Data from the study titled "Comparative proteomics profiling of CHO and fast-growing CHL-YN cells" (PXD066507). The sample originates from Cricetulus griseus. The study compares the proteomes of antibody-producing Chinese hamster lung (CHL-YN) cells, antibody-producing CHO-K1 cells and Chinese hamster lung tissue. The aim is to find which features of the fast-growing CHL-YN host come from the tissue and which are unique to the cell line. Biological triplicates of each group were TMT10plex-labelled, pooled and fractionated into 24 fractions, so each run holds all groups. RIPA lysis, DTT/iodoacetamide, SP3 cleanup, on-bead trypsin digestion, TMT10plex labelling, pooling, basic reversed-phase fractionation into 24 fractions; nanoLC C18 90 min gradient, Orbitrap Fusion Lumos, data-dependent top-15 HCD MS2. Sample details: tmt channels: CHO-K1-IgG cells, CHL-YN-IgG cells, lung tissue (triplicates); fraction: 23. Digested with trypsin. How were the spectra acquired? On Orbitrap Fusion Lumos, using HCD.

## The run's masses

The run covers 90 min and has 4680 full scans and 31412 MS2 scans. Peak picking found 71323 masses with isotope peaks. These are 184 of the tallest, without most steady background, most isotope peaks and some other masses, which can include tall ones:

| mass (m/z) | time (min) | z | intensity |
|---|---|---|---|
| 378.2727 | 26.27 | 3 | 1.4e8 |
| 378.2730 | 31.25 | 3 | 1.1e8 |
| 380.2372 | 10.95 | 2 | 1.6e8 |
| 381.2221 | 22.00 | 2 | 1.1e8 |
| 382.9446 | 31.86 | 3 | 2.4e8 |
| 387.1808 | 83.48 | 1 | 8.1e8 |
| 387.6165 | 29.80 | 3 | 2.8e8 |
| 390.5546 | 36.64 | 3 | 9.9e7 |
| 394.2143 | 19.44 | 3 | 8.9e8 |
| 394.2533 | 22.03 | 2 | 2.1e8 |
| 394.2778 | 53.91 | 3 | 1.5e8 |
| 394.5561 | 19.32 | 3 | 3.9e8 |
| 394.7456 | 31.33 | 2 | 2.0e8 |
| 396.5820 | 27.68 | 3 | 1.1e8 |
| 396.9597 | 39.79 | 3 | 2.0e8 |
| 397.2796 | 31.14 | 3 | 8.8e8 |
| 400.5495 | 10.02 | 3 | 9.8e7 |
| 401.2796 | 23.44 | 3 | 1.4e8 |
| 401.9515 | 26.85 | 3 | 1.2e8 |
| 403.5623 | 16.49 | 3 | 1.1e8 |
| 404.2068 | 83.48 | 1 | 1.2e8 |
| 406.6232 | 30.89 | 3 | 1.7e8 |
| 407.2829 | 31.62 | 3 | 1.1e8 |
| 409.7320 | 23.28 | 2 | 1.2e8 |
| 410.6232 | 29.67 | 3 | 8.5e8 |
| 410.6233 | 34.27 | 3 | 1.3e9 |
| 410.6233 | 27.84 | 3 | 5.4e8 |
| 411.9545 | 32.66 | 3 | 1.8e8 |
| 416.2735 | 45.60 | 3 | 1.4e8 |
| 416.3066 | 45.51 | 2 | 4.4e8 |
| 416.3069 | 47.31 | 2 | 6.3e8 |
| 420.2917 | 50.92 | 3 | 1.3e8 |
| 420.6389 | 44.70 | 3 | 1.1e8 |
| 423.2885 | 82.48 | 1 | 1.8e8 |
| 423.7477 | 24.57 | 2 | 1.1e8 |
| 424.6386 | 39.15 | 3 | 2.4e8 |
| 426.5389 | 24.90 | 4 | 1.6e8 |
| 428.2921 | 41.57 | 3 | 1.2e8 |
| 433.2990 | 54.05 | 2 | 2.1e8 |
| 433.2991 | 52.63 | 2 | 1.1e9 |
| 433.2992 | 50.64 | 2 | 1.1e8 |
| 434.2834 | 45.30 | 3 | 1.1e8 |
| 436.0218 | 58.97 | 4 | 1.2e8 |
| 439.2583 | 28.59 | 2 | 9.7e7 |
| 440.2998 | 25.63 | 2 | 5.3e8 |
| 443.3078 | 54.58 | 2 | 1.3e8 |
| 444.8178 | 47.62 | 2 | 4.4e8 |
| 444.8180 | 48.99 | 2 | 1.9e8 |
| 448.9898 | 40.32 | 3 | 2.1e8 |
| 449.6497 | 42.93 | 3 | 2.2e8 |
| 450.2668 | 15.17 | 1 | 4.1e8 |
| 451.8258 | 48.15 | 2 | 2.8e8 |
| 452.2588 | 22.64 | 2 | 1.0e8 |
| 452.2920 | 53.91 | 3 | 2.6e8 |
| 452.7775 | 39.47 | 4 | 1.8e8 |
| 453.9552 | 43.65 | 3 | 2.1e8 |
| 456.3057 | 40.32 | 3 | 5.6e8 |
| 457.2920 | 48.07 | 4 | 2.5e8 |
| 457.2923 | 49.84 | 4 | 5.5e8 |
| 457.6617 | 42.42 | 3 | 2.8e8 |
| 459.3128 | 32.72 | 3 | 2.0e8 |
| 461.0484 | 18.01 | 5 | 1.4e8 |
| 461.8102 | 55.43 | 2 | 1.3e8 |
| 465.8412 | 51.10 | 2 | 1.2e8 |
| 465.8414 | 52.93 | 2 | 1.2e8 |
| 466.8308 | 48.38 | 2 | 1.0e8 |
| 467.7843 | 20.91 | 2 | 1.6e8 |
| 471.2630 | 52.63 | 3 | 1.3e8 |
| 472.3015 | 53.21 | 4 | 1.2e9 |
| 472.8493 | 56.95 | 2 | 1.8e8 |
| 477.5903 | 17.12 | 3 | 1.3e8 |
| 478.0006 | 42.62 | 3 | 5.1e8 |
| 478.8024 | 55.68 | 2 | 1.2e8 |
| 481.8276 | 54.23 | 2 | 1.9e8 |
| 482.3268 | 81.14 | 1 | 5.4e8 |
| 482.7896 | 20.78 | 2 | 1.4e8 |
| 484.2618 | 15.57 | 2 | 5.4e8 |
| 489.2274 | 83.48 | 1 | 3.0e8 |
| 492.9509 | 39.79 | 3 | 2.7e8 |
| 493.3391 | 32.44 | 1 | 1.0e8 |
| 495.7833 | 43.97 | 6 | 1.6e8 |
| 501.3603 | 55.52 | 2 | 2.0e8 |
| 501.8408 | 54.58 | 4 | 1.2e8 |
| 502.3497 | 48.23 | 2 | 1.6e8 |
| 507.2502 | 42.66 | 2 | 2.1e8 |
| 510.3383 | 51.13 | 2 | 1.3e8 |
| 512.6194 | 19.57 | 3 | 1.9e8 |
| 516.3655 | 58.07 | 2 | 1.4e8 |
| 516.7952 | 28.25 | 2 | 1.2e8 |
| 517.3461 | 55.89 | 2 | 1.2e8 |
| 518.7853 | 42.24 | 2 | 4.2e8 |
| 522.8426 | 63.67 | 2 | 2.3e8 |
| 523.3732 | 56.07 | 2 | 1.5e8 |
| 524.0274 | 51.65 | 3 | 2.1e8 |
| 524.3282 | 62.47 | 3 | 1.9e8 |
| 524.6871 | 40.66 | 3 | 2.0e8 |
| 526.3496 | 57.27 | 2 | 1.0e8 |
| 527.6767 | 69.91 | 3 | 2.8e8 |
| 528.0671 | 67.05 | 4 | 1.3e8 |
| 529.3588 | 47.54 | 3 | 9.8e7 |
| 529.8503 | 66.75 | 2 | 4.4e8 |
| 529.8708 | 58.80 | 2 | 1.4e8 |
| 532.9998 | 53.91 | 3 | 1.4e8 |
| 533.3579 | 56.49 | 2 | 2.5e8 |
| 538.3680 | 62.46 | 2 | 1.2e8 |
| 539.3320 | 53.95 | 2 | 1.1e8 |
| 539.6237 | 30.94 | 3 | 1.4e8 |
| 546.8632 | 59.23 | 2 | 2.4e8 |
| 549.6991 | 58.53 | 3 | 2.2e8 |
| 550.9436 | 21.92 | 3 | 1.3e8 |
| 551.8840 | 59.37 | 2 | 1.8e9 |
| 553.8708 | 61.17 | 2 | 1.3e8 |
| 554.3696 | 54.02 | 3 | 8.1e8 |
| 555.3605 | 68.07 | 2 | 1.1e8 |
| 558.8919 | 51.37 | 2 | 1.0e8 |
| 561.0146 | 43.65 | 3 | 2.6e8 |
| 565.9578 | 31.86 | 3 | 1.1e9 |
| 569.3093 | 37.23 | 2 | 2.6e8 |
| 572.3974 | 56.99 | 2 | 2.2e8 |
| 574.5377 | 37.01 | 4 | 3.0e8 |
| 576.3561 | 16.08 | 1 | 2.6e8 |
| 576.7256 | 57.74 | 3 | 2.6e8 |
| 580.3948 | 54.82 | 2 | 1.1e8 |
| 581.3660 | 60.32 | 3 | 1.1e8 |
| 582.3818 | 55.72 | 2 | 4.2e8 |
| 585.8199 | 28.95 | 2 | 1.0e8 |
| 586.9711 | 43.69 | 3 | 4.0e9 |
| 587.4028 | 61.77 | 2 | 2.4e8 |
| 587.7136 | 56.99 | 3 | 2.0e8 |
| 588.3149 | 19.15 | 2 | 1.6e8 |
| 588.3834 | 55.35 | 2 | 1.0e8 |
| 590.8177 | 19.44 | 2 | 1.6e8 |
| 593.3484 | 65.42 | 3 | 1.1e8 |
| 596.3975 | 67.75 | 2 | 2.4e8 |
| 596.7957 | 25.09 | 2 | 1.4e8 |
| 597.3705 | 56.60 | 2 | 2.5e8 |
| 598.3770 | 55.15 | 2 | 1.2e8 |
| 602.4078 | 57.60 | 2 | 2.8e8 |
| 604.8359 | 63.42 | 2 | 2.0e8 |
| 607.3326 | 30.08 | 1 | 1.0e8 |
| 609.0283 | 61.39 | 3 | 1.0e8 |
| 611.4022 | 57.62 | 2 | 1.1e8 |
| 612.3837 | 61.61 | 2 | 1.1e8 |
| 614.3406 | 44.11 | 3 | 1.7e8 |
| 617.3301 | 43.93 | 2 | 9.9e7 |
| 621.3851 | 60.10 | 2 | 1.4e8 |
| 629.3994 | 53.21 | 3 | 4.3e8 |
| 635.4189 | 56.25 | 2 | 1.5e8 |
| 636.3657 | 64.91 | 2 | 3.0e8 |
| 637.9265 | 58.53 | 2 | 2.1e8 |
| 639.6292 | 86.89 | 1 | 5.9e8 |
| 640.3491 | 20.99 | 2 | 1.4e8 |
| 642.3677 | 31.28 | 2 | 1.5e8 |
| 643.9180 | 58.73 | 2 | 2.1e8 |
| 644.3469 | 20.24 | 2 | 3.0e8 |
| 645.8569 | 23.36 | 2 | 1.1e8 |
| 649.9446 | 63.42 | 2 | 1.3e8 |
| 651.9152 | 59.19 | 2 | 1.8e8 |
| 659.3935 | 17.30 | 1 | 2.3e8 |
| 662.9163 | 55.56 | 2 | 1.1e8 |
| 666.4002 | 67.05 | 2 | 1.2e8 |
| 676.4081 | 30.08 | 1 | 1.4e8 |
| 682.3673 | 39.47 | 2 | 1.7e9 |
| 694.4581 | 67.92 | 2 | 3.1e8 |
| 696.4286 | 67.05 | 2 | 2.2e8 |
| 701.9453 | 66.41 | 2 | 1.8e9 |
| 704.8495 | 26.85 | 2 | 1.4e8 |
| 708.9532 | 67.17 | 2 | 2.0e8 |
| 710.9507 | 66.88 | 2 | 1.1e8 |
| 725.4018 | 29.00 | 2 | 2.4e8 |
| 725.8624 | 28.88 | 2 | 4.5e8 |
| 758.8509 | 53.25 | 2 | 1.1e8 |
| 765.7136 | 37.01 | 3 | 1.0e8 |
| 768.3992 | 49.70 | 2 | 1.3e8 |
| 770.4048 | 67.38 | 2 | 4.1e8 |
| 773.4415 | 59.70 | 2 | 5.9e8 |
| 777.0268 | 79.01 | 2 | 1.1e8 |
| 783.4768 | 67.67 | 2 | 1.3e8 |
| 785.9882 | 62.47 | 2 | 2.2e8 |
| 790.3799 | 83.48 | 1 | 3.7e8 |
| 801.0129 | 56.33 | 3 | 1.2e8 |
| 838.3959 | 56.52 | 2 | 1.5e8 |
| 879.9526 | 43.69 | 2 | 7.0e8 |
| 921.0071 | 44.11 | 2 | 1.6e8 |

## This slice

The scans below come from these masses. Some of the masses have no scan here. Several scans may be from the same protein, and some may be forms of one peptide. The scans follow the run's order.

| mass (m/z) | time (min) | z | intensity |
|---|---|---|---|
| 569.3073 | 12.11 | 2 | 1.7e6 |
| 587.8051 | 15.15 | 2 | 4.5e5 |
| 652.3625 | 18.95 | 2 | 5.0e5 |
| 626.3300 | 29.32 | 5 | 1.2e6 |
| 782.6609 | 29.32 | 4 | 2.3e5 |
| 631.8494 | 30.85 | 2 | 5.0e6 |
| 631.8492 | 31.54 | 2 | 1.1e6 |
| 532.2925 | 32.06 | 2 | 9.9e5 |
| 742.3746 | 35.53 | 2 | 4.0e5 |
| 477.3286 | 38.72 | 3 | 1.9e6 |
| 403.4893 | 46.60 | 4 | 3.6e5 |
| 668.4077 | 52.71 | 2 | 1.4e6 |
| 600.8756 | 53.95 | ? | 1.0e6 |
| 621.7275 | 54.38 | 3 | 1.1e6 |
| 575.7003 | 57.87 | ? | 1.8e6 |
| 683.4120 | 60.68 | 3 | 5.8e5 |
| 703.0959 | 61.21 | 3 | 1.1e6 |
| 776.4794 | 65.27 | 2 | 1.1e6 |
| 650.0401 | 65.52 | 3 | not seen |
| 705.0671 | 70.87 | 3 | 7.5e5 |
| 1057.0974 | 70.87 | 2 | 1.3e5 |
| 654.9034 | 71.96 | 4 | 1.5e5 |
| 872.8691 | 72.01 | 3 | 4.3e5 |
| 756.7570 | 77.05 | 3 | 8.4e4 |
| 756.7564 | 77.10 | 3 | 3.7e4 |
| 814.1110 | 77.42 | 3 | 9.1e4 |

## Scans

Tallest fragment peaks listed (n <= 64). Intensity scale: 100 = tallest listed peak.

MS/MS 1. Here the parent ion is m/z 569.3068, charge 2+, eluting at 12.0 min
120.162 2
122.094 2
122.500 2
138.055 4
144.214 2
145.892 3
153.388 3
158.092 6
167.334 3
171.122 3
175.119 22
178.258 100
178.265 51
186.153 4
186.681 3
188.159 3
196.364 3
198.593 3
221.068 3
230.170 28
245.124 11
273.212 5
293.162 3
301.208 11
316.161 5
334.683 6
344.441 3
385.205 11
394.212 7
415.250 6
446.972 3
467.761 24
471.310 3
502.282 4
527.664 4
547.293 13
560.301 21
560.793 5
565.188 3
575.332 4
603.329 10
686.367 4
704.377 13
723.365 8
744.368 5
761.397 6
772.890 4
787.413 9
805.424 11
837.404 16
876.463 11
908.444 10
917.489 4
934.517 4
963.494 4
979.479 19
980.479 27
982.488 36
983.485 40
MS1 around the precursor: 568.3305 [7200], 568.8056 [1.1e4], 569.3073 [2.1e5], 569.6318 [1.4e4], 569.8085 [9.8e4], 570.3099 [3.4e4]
Candidate peptides:
  (+229.16)-ANSTTTASR (almost certain, 99%)
Explained peaks: y1 at 175.119, y7 at 723.365, y8 at 837.404, b1 at 301.208, b2 at 415.250, b3 at 502.282, b4 at 603.329, b5 at 704.377, b6 at 805.424, b7 at 876.463, b8 at 963.494, y1-NH3 at 158.092, y2-NH3 at 245.124, y3-NH3 at 316.161, b5-H2O at 686.367, b6-H2O at 787.413, a1 at 273.212, a4 at 575.332, parent-H2O²⁺ at 560.301, parent-NH3²⁺ at 560.793, whole tag at 230.170

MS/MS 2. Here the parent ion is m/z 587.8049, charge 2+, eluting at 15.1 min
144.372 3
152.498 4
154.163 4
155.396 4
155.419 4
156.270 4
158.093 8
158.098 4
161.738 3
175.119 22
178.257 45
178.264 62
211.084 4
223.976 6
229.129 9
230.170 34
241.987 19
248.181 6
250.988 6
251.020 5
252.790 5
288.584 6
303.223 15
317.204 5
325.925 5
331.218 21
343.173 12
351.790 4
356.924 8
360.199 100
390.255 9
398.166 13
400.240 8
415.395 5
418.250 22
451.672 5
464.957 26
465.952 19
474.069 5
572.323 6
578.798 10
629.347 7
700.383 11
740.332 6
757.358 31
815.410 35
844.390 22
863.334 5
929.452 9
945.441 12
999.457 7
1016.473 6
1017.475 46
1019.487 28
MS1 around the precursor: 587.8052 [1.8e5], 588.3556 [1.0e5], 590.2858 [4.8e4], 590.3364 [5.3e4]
Candidate peptides:
  (+229.16)-TSPGGADGGAR (almost certain, 99%)
Explained peaks: y1 at 175.119, y4 at 360.199, y9 at 757.358, y10 at 844.390, b1 at 331.218, b2 at 418.250, b4 at 572.323, b5 at 629.347, b6 at 700.383, b7 at 815.410, b9 at 929.452, y1-NH3 at 158.093, y2-NH3 at 229.129, y4-NH3 at 343.173, y9-NH3 at 740.332, b2-H2O at 400.240, a1 at 303.223, a2 at 390.255, parent-H2O²⁺ at 578.798, int(PGGAD) at 398.166, whole tag at 230.170

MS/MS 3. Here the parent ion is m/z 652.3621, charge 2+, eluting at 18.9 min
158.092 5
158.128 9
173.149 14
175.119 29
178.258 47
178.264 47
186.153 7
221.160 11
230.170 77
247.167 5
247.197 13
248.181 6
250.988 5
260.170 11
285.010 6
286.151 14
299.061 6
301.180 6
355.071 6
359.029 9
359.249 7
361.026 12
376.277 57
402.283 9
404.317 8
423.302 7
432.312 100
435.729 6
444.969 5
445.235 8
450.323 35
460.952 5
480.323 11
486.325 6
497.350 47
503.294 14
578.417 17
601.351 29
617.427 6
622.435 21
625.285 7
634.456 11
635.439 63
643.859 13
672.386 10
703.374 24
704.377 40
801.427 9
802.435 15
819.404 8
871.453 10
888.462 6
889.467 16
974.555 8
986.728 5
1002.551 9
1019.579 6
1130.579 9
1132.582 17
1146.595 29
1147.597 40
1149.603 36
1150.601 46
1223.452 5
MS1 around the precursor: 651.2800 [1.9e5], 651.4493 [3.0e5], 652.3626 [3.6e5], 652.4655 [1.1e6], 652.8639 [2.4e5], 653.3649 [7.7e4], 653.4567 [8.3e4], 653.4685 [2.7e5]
Candidate peptides:
  K(+229.16)QDAESLQR (more likely than not, 80%)
Explained peaks: y1 at 175.119, y4 at 503.294, y6 at 703.374, b2 at 486.325, b3 at 601.351, b4 at 672.386, b5 at 801.427, b6 at 888.462, y1-NH3 at 158.092, y2-NH3 at 286.151, b6-H2O²⁺ at 435.729, whole tag at 230.170

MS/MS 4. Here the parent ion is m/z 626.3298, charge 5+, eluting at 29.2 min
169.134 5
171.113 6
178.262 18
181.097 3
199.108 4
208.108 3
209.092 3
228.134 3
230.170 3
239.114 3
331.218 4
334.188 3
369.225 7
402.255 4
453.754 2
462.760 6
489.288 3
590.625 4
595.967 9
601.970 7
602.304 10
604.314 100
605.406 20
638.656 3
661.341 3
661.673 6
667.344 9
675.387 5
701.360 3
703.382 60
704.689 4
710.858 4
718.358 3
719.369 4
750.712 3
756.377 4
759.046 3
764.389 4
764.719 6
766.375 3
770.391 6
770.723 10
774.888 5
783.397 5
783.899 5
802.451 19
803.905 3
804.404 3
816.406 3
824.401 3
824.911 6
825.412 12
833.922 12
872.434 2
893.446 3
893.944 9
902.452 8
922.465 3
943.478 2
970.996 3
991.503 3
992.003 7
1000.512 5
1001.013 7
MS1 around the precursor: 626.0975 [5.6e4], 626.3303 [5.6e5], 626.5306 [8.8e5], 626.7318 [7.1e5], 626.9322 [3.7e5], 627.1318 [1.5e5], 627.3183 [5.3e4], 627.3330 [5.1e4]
Candidate peptides:
  (+229.16)-TASDVVQPTPVHTQGQVNDENRRPPR (almost certain, 99%)
Explained peaks: y3 at 369.225, y7²⁺ at 462.760, y12²⁺ at 719.369, y13²⁺ at 783.397, y14²⁺ at 833.922, y15²⁺ at 902.452, y15³⁺ at 601.970, y17²⁺ at 1000.512, y17³⁺ at 667.344, b1 at 331.218, b2 at 402.255, b3 at 489.288, b4 at 604.314, b5 at 703.382, b6 at 802.451, y7-H2O²⁺ at 453.754, y12-NH3²⁺ at 710.858, y13-NH3²⁺ at 774.888, y14-H2O²⁺ at 824.911, y14-NH3²⁺ at 825.412, y15-H2O²⁺ at 893.446, y15-NH3²⁺ at 893.944, y16-NH3²⁺ at 943.478, y17-H2O²⁺ at 991.503, y17-NH3²⁺ at 992.003, a5 at 675.387, int(PT-CO) at 171.113, int(PT-H2O) at 181.097, int(PT) at 199.108, int(VQ) at 228.134, int(HT) at 239.114, int(PVH) at 334.188, whole tag at 230.170, y15³⁺+i at 602.304, y13²⁺+i at 783.899, y17²⁺+i at 1001.013

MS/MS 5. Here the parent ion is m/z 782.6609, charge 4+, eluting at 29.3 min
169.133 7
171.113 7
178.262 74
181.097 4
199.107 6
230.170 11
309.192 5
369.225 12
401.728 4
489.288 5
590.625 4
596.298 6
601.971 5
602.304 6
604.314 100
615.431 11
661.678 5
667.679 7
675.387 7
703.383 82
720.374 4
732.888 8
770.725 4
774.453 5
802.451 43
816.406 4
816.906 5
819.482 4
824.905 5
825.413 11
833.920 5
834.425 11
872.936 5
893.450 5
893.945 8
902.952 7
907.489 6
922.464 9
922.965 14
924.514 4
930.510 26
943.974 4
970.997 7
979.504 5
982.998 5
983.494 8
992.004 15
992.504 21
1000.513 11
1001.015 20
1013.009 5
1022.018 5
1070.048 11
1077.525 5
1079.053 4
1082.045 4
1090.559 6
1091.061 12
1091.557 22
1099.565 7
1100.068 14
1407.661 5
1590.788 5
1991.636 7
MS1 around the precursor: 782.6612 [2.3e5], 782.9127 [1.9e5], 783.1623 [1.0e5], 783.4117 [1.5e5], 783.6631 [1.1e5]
The same neutral mass as scan 4, at another charge and at about the same time. The peaks in common include that scan's b3, b4, b5, b6, y3, y14²⁺, y15³⁺ and y17²⁺.
Candidate peptides:
  (+229.16)-TASDVVQPTPVHTQGQVNDENRRPPR (highly likely, 90%)
Explained peaks: y3 at 369.225, y7 at 924.514, y14²⁺ at 833.920, y15³⁺ at 601.971, y17²⁺ at 1000.513, y19²⁺ at 1099.565, b3 at 489.288, b4 at 604.314, b5 at 703.383, b6 at 802.451, b7 at 930.510, y7-NH3 at 907.489, y14-NH3²⁺ at 825.413, y15-H2O²⁺ at 893.450, y15-NH3²⁺ at 893.945, y17-NH3²⁺ at 992.004, y19-H2O²⁺ at 1090.559, b17-NH3²⁺ at 979.504, a5 at 675.387, a6 at 774.453, int(PT-CO) at 171.113, int(PT-H2O) at 181.097, int(PT) at 199.107, whole tag at 230.170, y15³⁺+i at 602.304, y17-NH3²⁺+i at 992.504, y17²⁺+i at 1001.015, y19-H2O²⁺+i at 1091.061, y19-H2O²⁺+2i at 1091.557, y19²⁺+i at 1100.068

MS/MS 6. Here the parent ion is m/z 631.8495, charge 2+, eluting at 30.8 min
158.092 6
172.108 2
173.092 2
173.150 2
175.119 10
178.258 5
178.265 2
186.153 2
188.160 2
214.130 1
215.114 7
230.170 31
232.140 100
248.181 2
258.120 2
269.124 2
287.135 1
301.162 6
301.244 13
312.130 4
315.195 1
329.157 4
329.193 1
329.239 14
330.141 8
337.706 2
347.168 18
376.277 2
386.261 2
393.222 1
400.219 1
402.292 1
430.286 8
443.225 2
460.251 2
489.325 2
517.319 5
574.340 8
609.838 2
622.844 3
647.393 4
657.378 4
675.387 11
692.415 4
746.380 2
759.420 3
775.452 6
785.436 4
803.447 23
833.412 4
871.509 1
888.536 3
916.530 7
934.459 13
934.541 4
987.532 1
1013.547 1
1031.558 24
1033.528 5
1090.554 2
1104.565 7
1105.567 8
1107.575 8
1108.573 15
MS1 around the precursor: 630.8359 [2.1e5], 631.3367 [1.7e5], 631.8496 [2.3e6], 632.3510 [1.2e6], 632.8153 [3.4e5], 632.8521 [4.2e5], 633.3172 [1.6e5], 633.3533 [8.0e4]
Candidate peptides:
  (+229.16)-VTSGTQLN(+0.98)GR (almost certain, 99%)
Explained peaks: y1 at 175.119, y2 at 232.140, y3 at 347.168, y4 at 460.251, y7 at 746.380, y8 at 833.412, y9 at 934.459, b1 at 329.239, b2 at 430.286, b3 at 517.319, b4 at 574.340, b5 at 675.387, b6 at 803.447, b7 at 916.530, b8 at 1031.558, y1-NH3 at 158.092, y2-H2O at 214.130, y2-NH3 at 215.114, y3-H2O at 329.157, y3-NH3 at 330.141, y4-NH3 at 443.225, b5-H2O at 657.378, b6-H2O at 785.436, b8-H2O at 1013.547, a1 at 301.244, a2 at 402.292, a3 at 489.325, a5 at 647.393, a6 at 775.452, a7 at 888.536, parent-H2O²⁺ at 622.844, int(GTQ-H2O) at 269.124, int(GTQ) at 287.135, int(GTQL) at 400.219, whole tag at 230.170

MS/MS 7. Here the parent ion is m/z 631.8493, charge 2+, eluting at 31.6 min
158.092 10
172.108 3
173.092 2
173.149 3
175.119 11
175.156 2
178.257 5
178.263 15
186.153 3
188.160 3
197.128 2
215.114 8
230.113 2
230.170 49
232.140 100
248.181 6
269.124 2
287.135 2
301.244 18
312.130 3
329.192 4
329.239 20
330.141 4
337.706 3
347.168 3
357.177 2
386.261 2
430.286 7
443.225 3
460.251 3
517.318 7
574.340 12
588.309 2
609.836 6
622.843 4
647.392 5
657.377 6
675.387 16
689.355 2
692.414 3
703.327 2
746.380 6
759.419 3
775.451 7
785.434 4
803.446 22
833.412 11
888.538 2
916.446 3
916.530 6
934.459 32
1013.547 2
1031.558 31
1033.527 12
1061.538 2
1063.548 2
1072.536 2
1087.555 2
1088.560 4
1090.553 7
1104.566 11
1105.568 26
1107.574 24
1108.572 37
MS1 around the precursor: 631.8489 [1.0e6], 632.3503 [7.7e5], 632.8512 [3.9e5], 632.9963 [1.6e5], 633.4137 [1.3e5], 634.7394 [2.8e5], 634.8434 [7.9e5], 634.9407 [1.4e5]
The same precursor as scan 6. The peaks in common include that scan's b8, y1, y2, y3, y4, y7, y8 and y9.
Candidate peptides:
  (+229.16)-VTSGTQLN(+0.98)GR (almost certain, 99%)
Explained peaks: y1 at 175.119, y2 at 232.140, y3 at 347.168, y4 at 460.251, y5 at 588.309, y6 at 689.355, y7 at 746.380, y8 at 833.412, y9 at 934.459, b1 at 329.239, b2 at 430.286, b3 at 517.318, b4 at 574.340, b5 at 675.387, b6 at 803.446, b7 at 916.530, b8 at 1031.558, y1-NH3 at 158.092, y2-NH3 at 215.114, y3-NH3 at 330.141, y4-NH3 at 443.225, y9-H2O at 916.446, b5-H2O at 657.377, b6-H2O at 785.434, b8-H2O at 1013.547, a1 at 301.244, a5 at 647.392, a6 at 775.451, a7 at 888.538, parent-H2O²⁺ at 622.843, int(TQ) at 230.113, int(GTQ-H2O) at 269.124, int(GTQ) at 287.135, int(QLN(+0.98)) at 357.177, whole tag at 230.170

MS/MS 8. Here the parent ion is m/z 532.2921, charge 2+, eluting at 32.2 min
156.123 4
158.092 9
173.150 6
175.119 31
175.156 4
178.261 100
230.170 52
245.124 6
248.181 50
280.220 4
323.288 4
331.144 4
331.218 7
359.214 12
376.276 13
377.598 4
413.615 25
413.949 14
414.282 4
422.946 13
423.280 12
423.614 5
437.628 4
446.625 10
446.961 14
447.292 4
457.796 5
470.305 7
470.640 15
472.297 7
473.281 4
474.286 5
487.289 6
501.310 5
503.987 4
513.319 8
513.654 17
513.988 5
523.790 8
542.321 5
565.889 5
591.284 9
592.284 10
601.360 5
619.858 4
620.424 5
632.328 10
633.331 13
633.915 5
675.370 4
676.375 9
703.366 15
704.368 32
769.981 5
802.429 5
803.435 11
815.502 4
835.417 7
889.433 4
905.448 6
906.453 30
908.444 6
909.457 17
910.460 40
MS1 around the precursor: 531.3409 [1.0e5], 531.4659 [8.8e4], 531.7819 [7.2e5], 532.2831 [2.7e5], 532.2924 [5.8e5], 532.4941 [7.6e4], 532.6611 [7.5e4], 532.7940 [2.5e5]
Candidate peptides:
  (+229.16)-EIC(+57.02)AVSR (highly likely, 90%)
Explained peaks: y1 at 175.119, y5 at 592.284, b1 at 359.214, b2 at 472.297, b3 at 632.328, b4 at 703.366, b5 at 802.429, y1-NH3 at 158.092, y2-NH3 at 245.124, a1 at 331.218, a4 at 675.370, whole tag at 230.170

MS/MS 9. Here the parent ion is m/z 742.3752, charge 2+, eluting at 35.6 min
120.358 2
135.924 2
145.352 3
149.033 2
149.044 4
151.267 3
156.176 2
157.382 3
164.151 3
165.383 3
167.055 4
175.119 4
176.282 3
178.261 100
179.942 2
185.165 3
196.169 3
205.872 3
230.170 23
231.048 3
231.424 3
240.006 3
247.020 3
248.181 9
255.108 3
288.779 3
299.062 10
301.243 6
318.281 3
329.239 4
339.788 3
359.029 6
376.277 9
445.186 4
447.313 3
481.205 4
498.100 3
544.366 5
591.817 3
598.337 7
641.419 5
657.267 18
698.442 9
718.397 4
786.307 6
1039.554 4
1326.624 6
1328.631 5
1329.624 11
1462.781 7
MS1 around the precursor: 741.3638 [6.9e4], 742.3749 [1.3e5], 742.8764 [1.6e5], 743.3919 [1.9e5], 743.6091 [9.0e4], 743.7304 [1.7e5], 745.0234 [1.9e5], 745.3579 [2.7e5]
Candidate peptides:
  (+42.01)-MDRPDEGPPAK(+229.16) (almost certain, 99%)
Explained peaks: y1 at 376.277, y2 at 447.313, y3 at 544.366, y4 at 641.419, y5 at 698.442, y8 at 1039.554, y9²⁺ at 598.337, b3 at 445.186, b5 at 657.267, b6 at 786.307, whole tag at 230.170

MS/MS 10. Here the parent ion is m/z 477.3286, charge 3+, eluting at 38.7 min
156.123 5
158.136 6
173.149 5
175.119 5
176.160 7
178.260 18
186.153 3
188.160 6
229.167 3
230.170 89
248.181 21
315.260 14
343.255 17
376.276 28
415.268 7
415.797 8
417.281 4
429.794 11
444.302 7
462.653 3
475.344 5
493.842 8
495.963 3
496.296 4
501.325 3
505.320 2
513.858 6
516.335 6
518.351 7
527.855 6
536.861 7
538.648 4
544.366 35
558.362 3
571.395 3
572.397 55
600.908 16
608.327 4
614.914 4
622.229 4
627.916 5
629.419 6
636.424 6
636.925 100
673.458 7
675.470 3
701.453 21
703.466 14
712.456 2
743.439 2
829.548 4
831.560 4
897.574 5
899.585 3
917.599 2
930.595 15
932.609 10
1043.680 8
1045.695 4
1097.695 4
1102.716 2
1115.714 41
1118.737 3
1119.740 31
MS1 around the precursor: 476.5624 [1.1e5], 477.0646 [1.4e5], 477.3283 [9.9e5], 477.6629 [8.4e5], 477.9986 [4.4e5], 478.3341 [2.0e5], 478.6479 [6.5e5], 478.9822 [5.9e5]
Candidate peptides:
  (+229.16)-ITGK(+229.16)PVK(+229.16) (almost certain, 99%)
Explained peaks: y1 at 376.276, y2 at 475.344, y3 at 572.397, y5²⁺ at 493.842, y6²⁺ at 544.366, b1 at 343.255, b2 at 444.302, b3 at 501.325, b4²⁺ at 429.794, b6²⁺ at 527.855, a1 at 315.260, int(TGK(+229.16)) at 516.335, whole tag at 230.170

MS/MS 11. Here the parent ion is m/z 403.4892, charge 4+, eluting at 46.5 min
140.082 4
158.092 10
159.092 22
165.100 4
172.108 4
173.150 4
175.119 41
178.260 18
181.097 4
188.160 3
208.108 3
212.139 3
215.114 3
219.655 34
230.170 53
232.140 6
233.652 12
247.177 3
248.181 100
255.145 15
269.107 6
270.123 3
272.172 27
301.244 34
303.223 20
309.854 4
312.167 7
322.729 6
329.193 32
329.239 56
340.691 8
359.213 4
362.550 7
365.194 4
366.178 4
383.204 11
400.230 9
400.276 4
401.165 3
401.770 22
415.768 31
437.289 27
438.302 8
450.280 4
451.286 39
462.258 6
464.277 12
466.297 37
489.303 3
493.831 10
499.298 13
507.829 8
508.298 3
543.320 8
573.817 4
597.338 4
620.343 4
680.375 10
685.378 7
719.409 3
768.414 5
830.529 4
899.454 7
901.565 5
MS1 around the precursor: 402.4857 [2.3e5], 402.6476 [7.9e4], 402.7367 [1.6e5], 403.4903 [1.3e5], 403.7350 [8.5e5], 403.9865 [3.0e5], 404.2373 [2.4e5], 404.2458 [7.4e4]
Candidate peptides:
  (+229.16)-K(+229.16)GWALMHPGR (almost certain, 99%)
Explained peaks: y1 at 175.119, y2 at 232.140, y3 at 329.193, y3²⁺ at 165.100, b2²⁺ at 322.729, b3 at 830.529, b3²⁺ at 415.768, b4 at 901.565, b4²⁺ at 451.286, b5²⁺ at 507.829, y1-NH3 at 158.092, y2-NH3 at 215.114, y3-NH3 at 312.167, immonium W at 159.092, whole tag at 230.170

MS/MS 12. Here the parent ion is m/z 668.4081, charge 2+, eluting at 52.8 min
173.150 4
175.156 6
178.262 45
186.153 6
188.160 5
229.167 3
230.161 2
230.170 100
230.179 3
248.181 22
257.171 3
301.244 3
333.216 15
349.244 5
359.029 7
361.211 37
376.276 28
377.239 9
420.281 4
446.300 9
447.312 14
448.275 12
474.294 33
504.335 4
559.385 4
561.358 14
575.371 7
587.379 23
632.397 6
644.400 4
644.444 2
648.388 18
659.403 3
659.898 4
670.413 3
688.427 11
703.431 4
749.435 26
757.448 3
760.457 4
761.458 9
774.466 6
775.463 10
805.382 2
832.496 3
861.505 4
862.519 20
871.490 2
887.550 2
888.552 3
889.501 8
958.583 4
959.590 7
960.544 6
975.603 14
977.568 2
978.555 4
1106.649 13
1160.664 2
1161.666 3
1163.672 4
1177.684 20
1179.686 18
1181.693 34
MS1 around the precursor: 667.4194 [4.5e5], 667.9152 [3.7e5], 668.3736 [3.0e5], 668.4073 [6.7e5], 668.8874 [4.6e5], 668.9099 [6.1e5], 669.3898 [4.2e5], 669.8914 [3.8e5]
Candidate peptides:
  (+229.16)-MLLTSNAK(+229.16) (almost certain, 99%)
Explained peaks: y1 at 376.276, y2 at 447.312, y3 at 561.358, y4 at 648.388, y5 at 749.435, y6 at 862.519, y7 at 975.603, b1 at 361.211, b2 at 474.294, b3 at 587.379, b4 at 688.427, b5 at 775.463, b6 at 889.501, b7 at 960.544, y7-NH3 at 958.583, b4-H2O at 670.413, b5-H2O at 757.448, b6-H2O at 871.490, a1 at 333.216, a2 at 446.300, a3 at 559.385, a6 at 861.505, parent-H2O²⁺ at 659.403, parent-NH3²⁺ at 659.898, whole tag at 230.170
Another precursor seems to contribute: (+229.16)-FALAQAQK(+229.16) (2+, m/z 667.91): b2 at 448.275, y2 at 504.335, y3 at 575.371, b4 at 632.397, y4 at 703.431, b5 at 760.457, y5 at 774.466, y6 at 887.550

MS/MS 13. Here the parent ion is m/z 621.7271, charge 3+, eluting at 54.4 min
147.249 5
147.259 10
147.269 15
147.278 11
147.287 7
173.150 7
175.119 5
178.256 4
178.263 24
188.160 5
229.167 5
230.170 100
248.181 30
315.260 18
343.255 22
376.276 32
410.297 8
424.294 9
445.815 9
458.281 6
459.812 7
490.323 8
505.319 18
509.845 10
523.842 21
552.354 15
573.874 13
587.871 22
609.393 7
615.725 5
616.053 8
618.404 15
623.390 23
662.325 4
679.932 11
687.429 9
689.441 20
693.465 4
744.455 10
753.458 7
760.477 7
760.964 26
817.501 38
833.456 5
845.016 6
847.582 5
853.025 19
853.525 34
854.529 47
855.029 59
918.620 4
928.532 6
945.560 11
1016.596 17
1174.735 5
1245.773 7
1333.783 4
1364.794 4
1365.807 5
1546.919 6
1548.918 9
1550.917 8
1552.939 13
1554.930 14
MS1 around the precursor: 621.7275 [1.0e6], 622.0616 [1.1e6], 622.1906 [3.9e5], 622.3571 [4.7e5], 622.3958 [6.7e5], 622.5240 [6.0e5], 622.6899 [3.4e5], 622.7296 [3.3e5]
Candidate peptides:
  (+229.16)-IFK(+229.16)AQGAALEK(+229.16) (almost certain, 99%)
Explained peaks: y1 at 376.276, y2 at 505.319, y3 at 618.404, y4 at 689.441, y5 at 760.477, y6 at 817.501, y7 at 945.560, y8 at 1016.596, y9²⁺ at 687.429, y10²⁺ at 760.964, b1 at 343.255, b2 at 490.323, b3 at 847.582, b3²⁺ at 424.294, b4 at 918.620, b4²⁺ at 459.812, b5²⁺ at 523.842, b6²⁺ at 552.354, b7 at 1174.735, b7²⁺ at 587.871, b8 at 1245.773, b8²⁺ at 623.390, b9²⁺ at 679.932, b10²⁺ at 744.455, y7-NH3 at 928.532, a1 at 315.260, parent-H2O³⁺ at 615.725, parent-NH3³⁺ at 616.053, whole tag at 230.170

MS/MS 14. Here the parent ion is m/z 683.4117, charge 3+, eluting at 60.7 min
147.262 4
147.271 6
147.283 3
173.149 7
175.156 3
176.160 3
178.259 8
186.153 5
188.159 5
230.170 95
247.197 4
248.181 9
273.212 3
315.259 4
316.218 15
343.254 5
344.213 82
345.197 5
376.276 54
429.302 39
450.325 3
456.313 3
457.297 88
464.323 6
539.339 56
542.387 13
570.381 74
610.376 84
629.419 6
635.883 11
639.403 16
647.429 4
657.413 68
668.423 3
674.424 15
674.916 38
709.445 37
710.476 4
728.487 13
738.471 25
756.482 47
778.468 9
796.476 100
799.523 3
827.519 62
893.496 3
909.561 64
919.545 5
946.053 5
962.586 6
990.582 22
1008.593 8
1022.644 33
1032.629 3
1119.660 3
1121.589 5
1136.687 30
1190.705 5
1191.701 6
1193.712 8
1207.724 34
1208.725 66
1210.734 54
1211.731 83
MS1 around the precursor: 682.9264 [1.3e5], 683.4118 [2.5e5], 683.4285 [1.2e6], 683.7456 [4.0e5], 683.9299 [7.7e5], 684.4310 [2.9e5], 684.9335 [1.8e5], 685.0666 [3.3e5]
Candidate peptides:
  (+229.16)-IIK(+229.16)NPMDMGTIK(+229.16) (highly likely, 90%)
Explained peaks: y1 at 376.276, y4 at 647.429, y5 at 778.468, y6 at 893.496, y8 at 1121.589, b1 at 343.254, b4²⁺ at 464.323, b7²⁺ at 635.883, y4-H2O at 629.419, a1 at 315.259, whole tag at 230.170

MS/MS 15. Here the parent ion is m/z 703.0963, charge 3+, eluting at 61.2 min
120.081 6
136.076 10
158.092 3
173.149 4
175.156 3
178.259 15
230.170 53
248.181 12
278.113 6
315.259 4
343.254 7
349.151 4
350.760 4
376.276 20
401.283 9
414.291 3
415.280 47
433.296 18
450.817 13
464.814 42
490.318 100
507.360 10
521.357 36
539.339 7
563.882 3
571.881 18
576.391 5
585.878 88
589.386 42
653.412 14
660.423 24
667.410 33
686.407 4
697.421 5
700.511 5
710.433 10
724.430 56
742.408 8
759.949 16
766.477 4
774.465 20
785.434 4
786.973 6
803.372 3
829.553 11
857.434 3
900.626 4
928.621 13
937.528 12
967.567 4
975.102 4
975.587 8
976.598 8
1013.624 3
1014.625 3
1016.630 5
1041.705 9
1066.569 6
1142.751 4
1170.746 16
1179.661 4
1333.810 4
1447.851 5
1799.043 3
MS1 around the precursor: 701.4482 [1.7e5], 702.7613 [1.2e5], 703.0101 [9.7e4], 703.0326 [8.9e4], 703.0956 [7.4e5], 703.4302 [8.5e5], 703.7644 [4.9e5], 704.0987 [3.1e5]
Candidate peptides:
  (+229.16)-LK(+229.16)EVLEYNAVGGK(+229.16) (almost certain, 99%)
Explained peaks: y1 at 376.276, y2 at 433.296, y3 at 490.318, y4 at 589.386, y5 at 660.423, y6 at 774.465, y7 at 937.528, y8 at 1066.569, y9 at 1179.661, b1 at 343.254, b2 at 700.511, b2²⁺ at 350.760, b3 at 829.553, b3²⁺ at 415.280, b4 at 928.621, b4²⁺ at 464.814, b5 at 1041.705, b5²⁺ at 521.357, b6 at 1170.746, b6²⁺ at 585.878, b7 at 1333.810, b7²⁺ at 667.410, b8 at 1447.851, b8²⁺ at 724.430, b9²⁺ at 759.949, a1 at 315.259, a4 at 900.626, a6 at 1142.751, parent-NH3³⁺ at 697.421, int(YN) at 278.113, int(YNA) at 349.151, immonium Y at 136.076, whole tag at 230.170

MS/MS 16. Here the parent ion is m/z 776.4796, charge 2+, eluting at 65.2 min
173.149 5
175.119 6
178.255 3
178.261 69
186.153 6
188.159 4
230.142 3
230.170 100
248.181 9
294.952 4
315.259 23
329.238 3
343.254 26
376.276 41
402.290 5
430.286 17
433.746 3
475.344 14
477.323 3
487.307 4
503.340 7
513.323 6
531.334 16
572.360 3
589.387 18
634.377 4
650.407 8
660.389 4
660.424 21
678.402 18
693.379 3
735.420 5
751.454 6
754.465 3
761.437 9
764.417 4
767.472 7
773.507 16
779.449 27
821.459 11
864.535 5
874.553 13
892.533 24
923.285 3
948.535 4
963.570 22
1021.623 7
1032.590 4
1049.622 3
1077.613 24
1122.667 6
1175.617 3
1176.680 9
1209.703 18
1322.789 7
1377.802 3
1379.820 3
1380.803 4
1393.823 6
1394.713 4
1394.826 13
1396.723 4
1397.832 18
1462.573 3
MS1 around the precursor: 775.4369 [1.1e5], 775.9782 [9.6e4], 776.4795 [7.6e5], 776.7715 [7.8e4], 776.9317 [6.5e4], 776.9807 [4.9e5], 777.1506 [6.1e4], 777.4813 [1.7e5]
Candidate peptides:
  (+229.16)-LSTFTLANVK(+229.16) (almost certain, 99%)
Explained peaks: y1 at 376.276, y2 at 475.344, y3 at 589.387, y4 at 660.424, y5 at 773.507, y6 at 874.553, y7 at 1021.623, y8 at 1122.667, y9 at 1209.703, b1 at 343.254, b2 at 430.286, b3 at 531.334, b4 at 678.402, b5 at 779.449, b6 at 892.533, b7 at 963.570, b8 at 1077.613, b9 at 1176.680, y3-NH3 at 572.360, b3-H2O at 513.323, b4-H2O at 660.389, b5-H2O at 761.437, a1 at 315.259, a2 at 402.290, a3 at 503.340, a4 at 650.407, a5 at 751.454, a6 at 864.535, a8 at 1049.622, parent-H2O²⁺ at 767.472, whole tag at 230.170

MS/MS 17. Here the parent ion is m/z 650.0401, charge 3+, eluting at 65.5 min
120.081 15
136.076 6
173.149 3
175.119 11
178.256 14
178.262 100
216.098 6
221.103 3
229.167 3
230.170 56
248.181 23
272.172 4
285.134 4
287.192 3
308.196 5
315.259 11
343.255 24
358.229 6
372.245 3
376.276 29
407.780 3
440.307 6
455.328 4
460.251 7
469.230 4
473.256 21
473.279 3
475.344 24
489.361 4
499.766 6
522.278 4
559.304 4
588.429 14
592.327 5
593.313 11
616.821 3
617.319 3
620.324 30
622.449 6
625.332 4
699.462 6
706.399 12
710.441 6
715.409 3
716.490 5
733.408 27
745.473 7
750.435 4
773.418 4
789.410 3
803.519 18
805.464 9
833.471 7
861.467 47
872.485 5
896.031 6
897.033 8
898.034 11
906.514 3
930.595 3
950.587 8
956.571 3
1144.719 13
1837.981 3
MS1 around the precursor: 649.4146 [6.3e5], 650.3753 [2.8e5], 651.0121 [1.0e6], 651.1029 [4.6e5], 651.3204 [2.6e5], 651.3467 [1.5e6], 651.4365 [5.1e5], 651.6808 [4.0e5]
Candidate peptides:
  (+229.16)-QDFIQHFSQIVK(+229.16) (almost certain, 99%)
Explained peaks: y1 at 376.276, y2 at 475.344, y3 at 588.429, y4 at 716.490, y5 at 803.519, y6 at 950.587, b1 at 358.229, b2 at 473.256, b3 at 620.324, b4 at 733.408, b5 at 861.467, b6²⁺ at 499.766, b8²⁺ at 616.821, y4-NH3 at 699.462, a3 at 592.327, a5 at 833.471, immonium F at 120.081, whole tag at 230.170, b8²⁺+i at 617.319

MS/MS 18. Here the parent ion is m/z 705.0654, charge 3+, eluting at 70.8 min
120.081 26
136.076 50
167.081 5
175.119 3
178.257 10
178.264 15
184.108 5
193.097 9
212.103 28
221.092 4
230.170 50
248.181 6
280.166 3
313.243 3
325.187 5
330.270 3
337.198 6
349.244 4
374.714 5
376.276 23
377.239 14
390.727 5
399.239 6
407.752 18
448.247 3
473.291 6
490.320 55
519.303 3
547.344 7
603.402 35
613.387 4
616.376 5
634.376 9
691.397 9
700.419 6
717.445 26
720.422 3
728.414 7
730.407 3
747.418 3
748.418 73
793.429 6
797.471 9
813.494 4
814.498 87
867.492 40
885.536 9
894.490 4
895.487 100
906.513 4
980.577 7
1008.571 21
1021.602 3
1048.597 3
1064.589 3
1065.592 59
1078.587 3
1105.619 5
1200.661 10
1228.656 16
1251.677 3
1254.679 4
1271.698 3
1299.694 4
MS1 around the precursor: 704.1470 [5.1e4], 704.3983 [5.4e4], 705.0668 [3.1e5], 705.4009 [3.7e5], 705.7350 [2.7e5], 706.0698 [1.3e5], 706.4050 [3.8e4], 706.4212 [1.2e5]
Candidate peptides:
  (+229.16)-FLGSGGFIGYAPNLNK(+229.16) (almost certain, 99%)
Explained peaks: y1 at 376.276, y3 at 603.402, y4 at 717.445, y5 at 814.498, y5²⁺ at 407.752, y6 at 885.536, y7 at 1048.597, y8 at 1105.619, b1 at 377.239, b2 at 490.320, b3 at 547.344, b4 at 634.376, b5 at 691.397, b6 at 748.418, b7 at 895.487, b8 at 1008.571, b9 at 1065.592, b10 at 1228.656, b11 at 1299.694, y2-NH3 at 473.291, y4-NH3 at 700.419, y5-NH3 at 797.471, y5-NH3²⁺ at 399.239, b6-H2O at 730.407, a1 at 349.244, a6 at 720.422, a7 at 867.492, a8 at 980.577, a10 at 1200.661, a11 at 1271.698, int(PN-CO) at 184.108, int(GY-CO) at 193.097, int(PN) at 212.103, int(GY) at 221.092, int(PNL) at 325.187, immonium F at 120.081, immonium Y at 136.076, whole tag at 230.170

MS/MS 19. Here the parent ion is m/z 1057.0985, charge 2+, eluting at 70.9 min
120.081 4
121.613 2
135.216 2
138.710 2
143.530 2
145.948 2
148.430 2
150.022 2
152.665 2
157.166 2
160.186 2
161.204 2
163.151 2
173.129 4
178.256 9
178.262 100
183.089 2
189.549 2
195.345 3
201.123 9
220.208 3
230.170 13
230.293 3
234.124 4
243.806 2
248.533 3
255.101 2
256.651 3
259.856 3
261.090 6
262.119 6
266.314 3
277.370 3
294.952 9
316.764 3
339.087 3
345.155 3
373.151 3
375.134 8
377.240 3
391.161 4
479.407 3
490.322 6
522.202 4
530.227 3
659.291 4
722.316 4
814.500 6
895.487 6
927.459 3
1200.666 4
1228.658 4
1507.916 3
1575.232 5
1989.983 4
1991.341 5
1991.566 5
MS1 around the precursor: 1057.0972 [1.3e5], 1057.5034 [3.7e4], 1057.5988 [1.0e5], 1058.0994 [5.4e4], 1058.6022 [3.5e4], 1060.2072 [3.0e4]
The same neutral mass as scan 18, in a different charge state and at about the same time. Recurring here: that scan's b1, b2, b7, b10 and y5.
Candidate peptides:
  (+229.16)-FLGSGGFIGYAPNLNK(+229.16) (highly likely, 90%)
Explained peaks: y5 at 814.500, b1 at 377.240, b2 at 490.322, b7 at 895.487, b10 at 1228.658, a10 at 1200.666, immonium F at 120.081, whole tag at 230.170

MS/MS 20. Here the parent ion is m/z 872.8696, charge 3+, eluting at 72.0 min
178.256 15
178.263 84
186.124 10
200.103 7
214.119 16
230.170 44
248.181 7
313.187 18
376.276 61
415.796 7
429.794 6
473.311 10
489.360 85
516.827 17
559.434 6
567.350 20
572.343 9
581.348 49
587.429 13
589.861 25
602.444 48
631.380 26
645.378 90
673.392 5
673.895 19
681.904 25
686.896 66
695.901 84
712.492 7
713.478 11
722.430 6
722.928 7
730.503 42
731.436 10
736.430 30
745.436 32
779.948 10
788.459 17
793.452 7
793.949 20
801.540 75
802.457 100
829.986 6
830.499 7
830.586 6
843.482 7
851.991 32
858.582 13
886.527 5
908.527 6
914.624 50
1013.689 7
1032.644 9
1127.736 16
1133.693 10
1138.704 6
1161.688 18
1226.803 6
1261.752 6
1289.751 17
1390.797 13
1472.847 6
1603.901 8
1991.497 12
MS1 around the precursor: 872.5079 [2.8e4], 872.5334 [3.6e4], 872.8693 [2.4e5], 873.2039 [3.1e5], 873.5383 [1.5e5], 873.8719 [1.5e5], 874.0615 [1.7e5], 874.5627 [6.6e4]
Candidate peptides:
  (+229.16)-K(+229.16)TGLSSEQTVNVLAQILK(+229.16) (almost certain, 99%)
Explained peaks: y1 at 376.276, y2 at 489.360, y3 at 602.444, y4 at 730.503, y5 at 801.540, y6 at 914.624, y7 at 1013.689, y8 at 1127.736, y9 at 1226.803, b1 at 587.429, b4 at 858.582, b4²⁺ at 429.794, b5²⁺ at 473.311, b6 at 1032.644, b6²⁺ at 516.827, b7 at 1161.688, b7²⁺ at 581.348, b8 at 1289.751, b8²⁺ at 645.378, b9 at 1390.797, b9²⁺ at 695.901, b10²⁺ at 745.436, b11 at 1603.901, b11²⁺ at 802.457, b12²⁺ at 851.991, b13²⁺ at 908.527, y4-H2O at 712.492, y4-NH3 at 713.478, b7-H2O²⁺ at 572.343, b9-H2O²⁺ at 686.896, b10-NH3 at 1472.847, b10-H2O²⁺ at 736.430, b11-H2O²⁺ at 793.452, b11-NH3²⁺ at 793.949, b12-NH3²⁺ at 843.482, a1 at 559.434, a4 at 830.586, a7 at 1133.693, a8 at 1261.752, int(VN-CO) at 186.124, int(AQ) at 200.103, int(VN) at 214.119, int(VNV) at 313.187, whole tag at 230.170

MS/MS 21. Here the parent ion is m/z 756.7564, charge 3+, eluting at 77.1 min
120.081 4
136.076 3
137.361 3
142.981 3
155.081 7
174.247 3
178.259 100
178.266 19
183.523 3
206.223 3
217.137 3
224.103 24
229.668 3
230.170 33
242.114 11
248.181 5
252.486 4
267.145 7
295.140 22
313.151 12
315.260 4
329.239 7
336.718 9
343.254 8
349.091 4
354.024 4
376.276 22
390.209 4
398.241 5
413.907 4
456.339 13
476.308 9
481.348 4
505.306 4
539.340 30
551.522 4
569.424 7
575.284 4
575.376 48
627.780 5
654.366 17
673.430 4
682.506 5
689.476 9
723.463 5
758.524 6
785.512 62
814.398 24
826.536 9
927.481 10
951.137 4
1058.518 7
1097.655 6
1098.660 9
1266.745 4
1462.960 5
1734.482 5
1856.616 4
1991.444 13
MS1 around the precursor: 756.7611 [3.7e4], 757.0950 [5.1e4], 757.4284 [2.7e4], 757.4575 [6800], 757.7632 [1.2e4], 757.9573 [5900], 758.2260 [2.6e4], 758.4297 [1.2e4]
Candidate peptides:
  (+229.16)-VFVPLPGSAIMLC(+57.02)DYK(+229.16) (almost certain, 99%)
Explained peaks: y1 at 376.276, y2 at 539.340, y3 at 654.366, y4 at 814.398, y5 at 927.481, y6 at 1058.518, b1 at 329.239, b2 at 476.308, b3 at 575.376, b5 at 785.512, b9 at 1097.655, int(PGS-H2O) at 224.103, int(PGS) at 242.114, int(PGSA) at 313.151, immonium F at 120.081, immonium Y at 136.076, whole tag at 230.170

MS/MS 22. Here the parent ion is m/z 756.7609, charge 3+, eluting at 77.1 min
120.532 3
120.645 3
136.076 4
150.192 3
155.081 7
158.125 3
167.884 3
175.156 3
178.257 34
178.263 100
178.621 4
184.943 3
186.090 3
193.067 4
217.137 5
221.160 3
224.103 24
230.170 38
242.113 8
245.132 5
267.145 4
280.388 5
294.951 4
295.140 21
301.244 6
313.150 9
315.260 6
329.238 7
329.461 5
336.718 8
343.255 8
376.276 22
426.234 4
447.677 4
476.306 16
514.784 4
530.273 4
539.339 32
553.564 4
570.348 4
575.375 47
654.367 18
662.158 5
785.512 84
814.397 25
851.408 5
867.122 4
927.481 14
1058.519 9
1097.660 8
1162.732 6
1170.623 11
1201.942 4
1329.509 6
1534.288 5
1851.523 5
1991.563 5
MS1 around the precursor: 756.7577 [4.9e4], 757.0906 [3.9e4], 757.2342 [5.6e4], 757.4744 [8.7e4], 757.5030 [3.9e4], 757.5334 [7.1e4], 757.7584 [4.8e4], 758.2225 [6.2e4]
The same precursor as scan 21 and at about the same time. The peaks in common include that scan's b5, b9, y1, y2, y3, y4, y5 and y6.
Candidate peptides:
  (+229.16)-VFVPLPGSAIMLC(+57.02)DYK(+229.16) (highly likely, 90%)
Explained peaks: y1 at 376.276, y2 at 539.339, y3 at 654.367, y4 at 814.397, y5 at 927.481, y6 at 1058.519, b1 at 329.238, b2 at 476.306, b3 at 575.375, b5 at 785.512, b9 at 1097.660, a1 at 301.244, int(PG) at 155.081, int(IM-CO) at 217.137, int(PGS-H2O) at 224.103, int(PGS) at 242.113, int(IM) at 245.132, int(PGSA) at 313.150, int(PGSAI) at 426.234, immonium Y at 136.076, whole tag at 230.170

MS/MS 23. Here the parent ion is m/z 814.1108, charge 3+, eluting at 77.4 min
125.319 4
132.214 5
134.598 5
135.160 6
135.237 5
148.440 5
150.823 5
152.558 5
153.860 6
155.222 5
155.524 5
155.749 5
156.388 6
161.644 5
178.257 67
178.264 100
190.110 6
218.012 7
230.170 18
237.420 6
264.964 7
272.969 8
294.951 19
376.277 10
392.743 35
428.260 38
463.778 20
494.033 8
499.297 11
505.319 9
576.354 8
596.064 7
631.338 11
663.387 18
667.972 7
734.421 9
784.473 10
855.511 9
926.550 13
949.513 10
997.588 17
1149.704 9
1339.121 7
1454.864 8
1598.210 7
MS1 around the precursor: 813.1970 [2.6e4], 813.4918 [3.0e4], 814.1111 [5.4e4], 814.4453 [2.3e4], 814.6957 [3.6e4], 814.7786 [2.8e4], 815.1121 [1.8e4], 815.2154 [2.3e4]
Candidate peptides:
  (+229.16)-SPISVAAAAIYM(+15.99)ASQASAEK(+229.16) (almost certain, 99%)
Explained peaks: y1 at 376.277, y2 at 505.319, y3 at 576.354, y4 at 663.387, y5 at 734.421, y7 at 949.513, b6 at 784.473, b7 at 855.511, b8 at 926.550, b9 at 997.588, whole tag at 230.170

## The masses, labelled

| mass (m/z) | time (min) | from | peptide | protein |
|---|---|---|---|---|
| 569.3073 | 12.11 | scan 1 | (+229.16)-ANSTTTASR | Brd3 |
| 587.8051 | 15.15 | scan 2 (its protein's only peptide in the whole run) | (+229.16)-TSPGGADGGAR | Dishevelled-binding antagonist of beta-catenin 3 (A0A8C2L7K1) (rests on one peptide) |
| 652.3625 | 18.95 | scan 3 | K(+229.16)QDAESLQR (uncertain) | Fdps, if the peptide is right |
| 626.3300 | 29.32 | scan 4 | (+229.16)-TASDVVQPTPVHTQGQVNDENRRPPR | Lsm14b |
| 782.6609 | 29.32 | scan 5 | (+229.16)-TASDVVQPTPVHTQGQVNDENRRPPR | Lsm14b |
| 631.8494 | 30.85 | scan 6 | (+229.16)-VTSGTQLN(+0.98)GR | Lsm14b |
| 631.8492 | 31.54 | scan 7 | (+229.16)-VTSGTQLN(+0.98)GR | Lsm14b |
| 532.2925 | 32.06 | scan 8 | (+229.16)-EIC(+57.02)AVSR | Transcription initiation factor IIB (A0A8C2MXD7) |
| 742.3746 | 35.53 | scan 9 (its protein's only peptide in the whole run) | (+42.01)-MDRPDEGPPAK(+229.16) | Tspyl2 (rests on one peptide) |
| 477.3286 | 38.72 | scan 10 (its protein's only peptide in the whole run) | (+229.16)-ITGK(+229.16)PVK(+229.16) | Serpinf1 (rests on one peptide) |
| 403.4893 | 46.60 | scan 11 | (+229.16)-K(+229.16)GWALMHPGR | Plod1 |
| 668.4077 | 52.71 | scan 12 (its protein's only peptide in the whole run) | (+229.16)-MLLTSNAK(+229.16) | Ints2 (rests on one peptide) |
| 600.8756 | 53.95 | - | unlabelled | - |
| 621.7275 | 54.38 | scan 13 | (+229.16)-IFK(+229.16)AQGAALEK(+229.16) | Mdh1 |
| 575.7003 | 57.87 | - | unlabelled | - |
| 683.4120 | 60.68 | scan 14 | (+229.16)-IIK(+229.16)NPMDMGTIK(+229.16) | Brd3 |
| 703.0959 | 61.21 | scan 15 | (+229.16)-LK(+229.16)EVLEYNAVGGK(+229.16) | Fdps |
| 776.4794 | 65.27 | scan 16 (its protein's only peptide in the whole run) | (+229.16)-LSTFTLANVK(+229.16) | Shcbp1 (rests on one peptide) |
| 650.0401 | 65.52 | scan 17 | (+229.16)-QDFIQHFSQIVK(+229.16) | Fdps |
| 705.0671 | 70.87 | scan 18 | (+229.16)-FLGSGGFIGYAPNLNK(+229.16) | Plod1 |
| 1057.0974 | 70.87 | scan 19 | (+229.16)-FLGSGGFIGYAPNLNK(+229.16) | Plod1 |
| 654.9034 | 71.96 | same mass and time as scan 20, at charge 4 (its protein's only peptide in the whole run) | (+229.16)-K(+229.16)TGLSSEQTVNVLAQILK(+229.16) | Gtf2f1 (rests on one peptide) |
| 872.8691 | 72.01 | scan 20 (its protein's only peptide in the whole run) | (+229.16)-K(+229.16)TGLSSEQTVNVLAQILK(+229.16) | Gtf2f1 (rests on one peptide) |
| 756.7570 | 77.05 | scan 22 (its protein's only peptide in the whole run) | (+229.16)-VFVPLPGSAIMLC(+57.02)DYK(+229.16) | Odr4 (rests on one peptide) |
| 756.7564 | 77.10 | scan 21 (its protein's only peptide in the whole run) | (+229.16)-VFVPLPGSAIMLC(+57.02)DYK(+229.16) | Odr4 (rests on one peptide) |
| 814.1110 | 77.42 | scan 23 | (+229.16)-SPISVAAAAIYM(+15.99)ASQASAEK(+229.16) | Transcription initiation factor IIB (A0A8C2MXD7) |

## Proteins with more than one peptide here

- Scans 1 and 14: 2 peptides of Bromodomain containing 3 (Brd3, A0A8C2ML71). These scans cover residues 76-87 and 559-567 of its 744 residues.
- Scans 4, 5, 6 and 7: 2 peptides of Protein LSM14 homolog B isoform X2 (Lsm14b, A0A9J7G450). These scans cover residues 218-227 and 235-260 of its 424 residues.
- Scans 8 and 23: 2 peptides of Transcription initiation factor IIB (A0A8C2MXD7). These scans cover residues 226-232 and 296-315 of its 363 residues.
- Scans 11, 18 and 19: 2 peptides of Procollagen-lysine,2-oxoglutarate 5-dioxygenase 1 (Plod1, A0A9J7GPM7). These scans cover residues 151-166 and 701-710 of its 734 residues.
- Scans 15 and 17: 2 peptides of Farnesyl pyrophosphate synthase (Fdps, A0A9J7HAE3). These scans cover residues 82-93 and 112-124 of its 420 residues. Scan 3 may belong here too.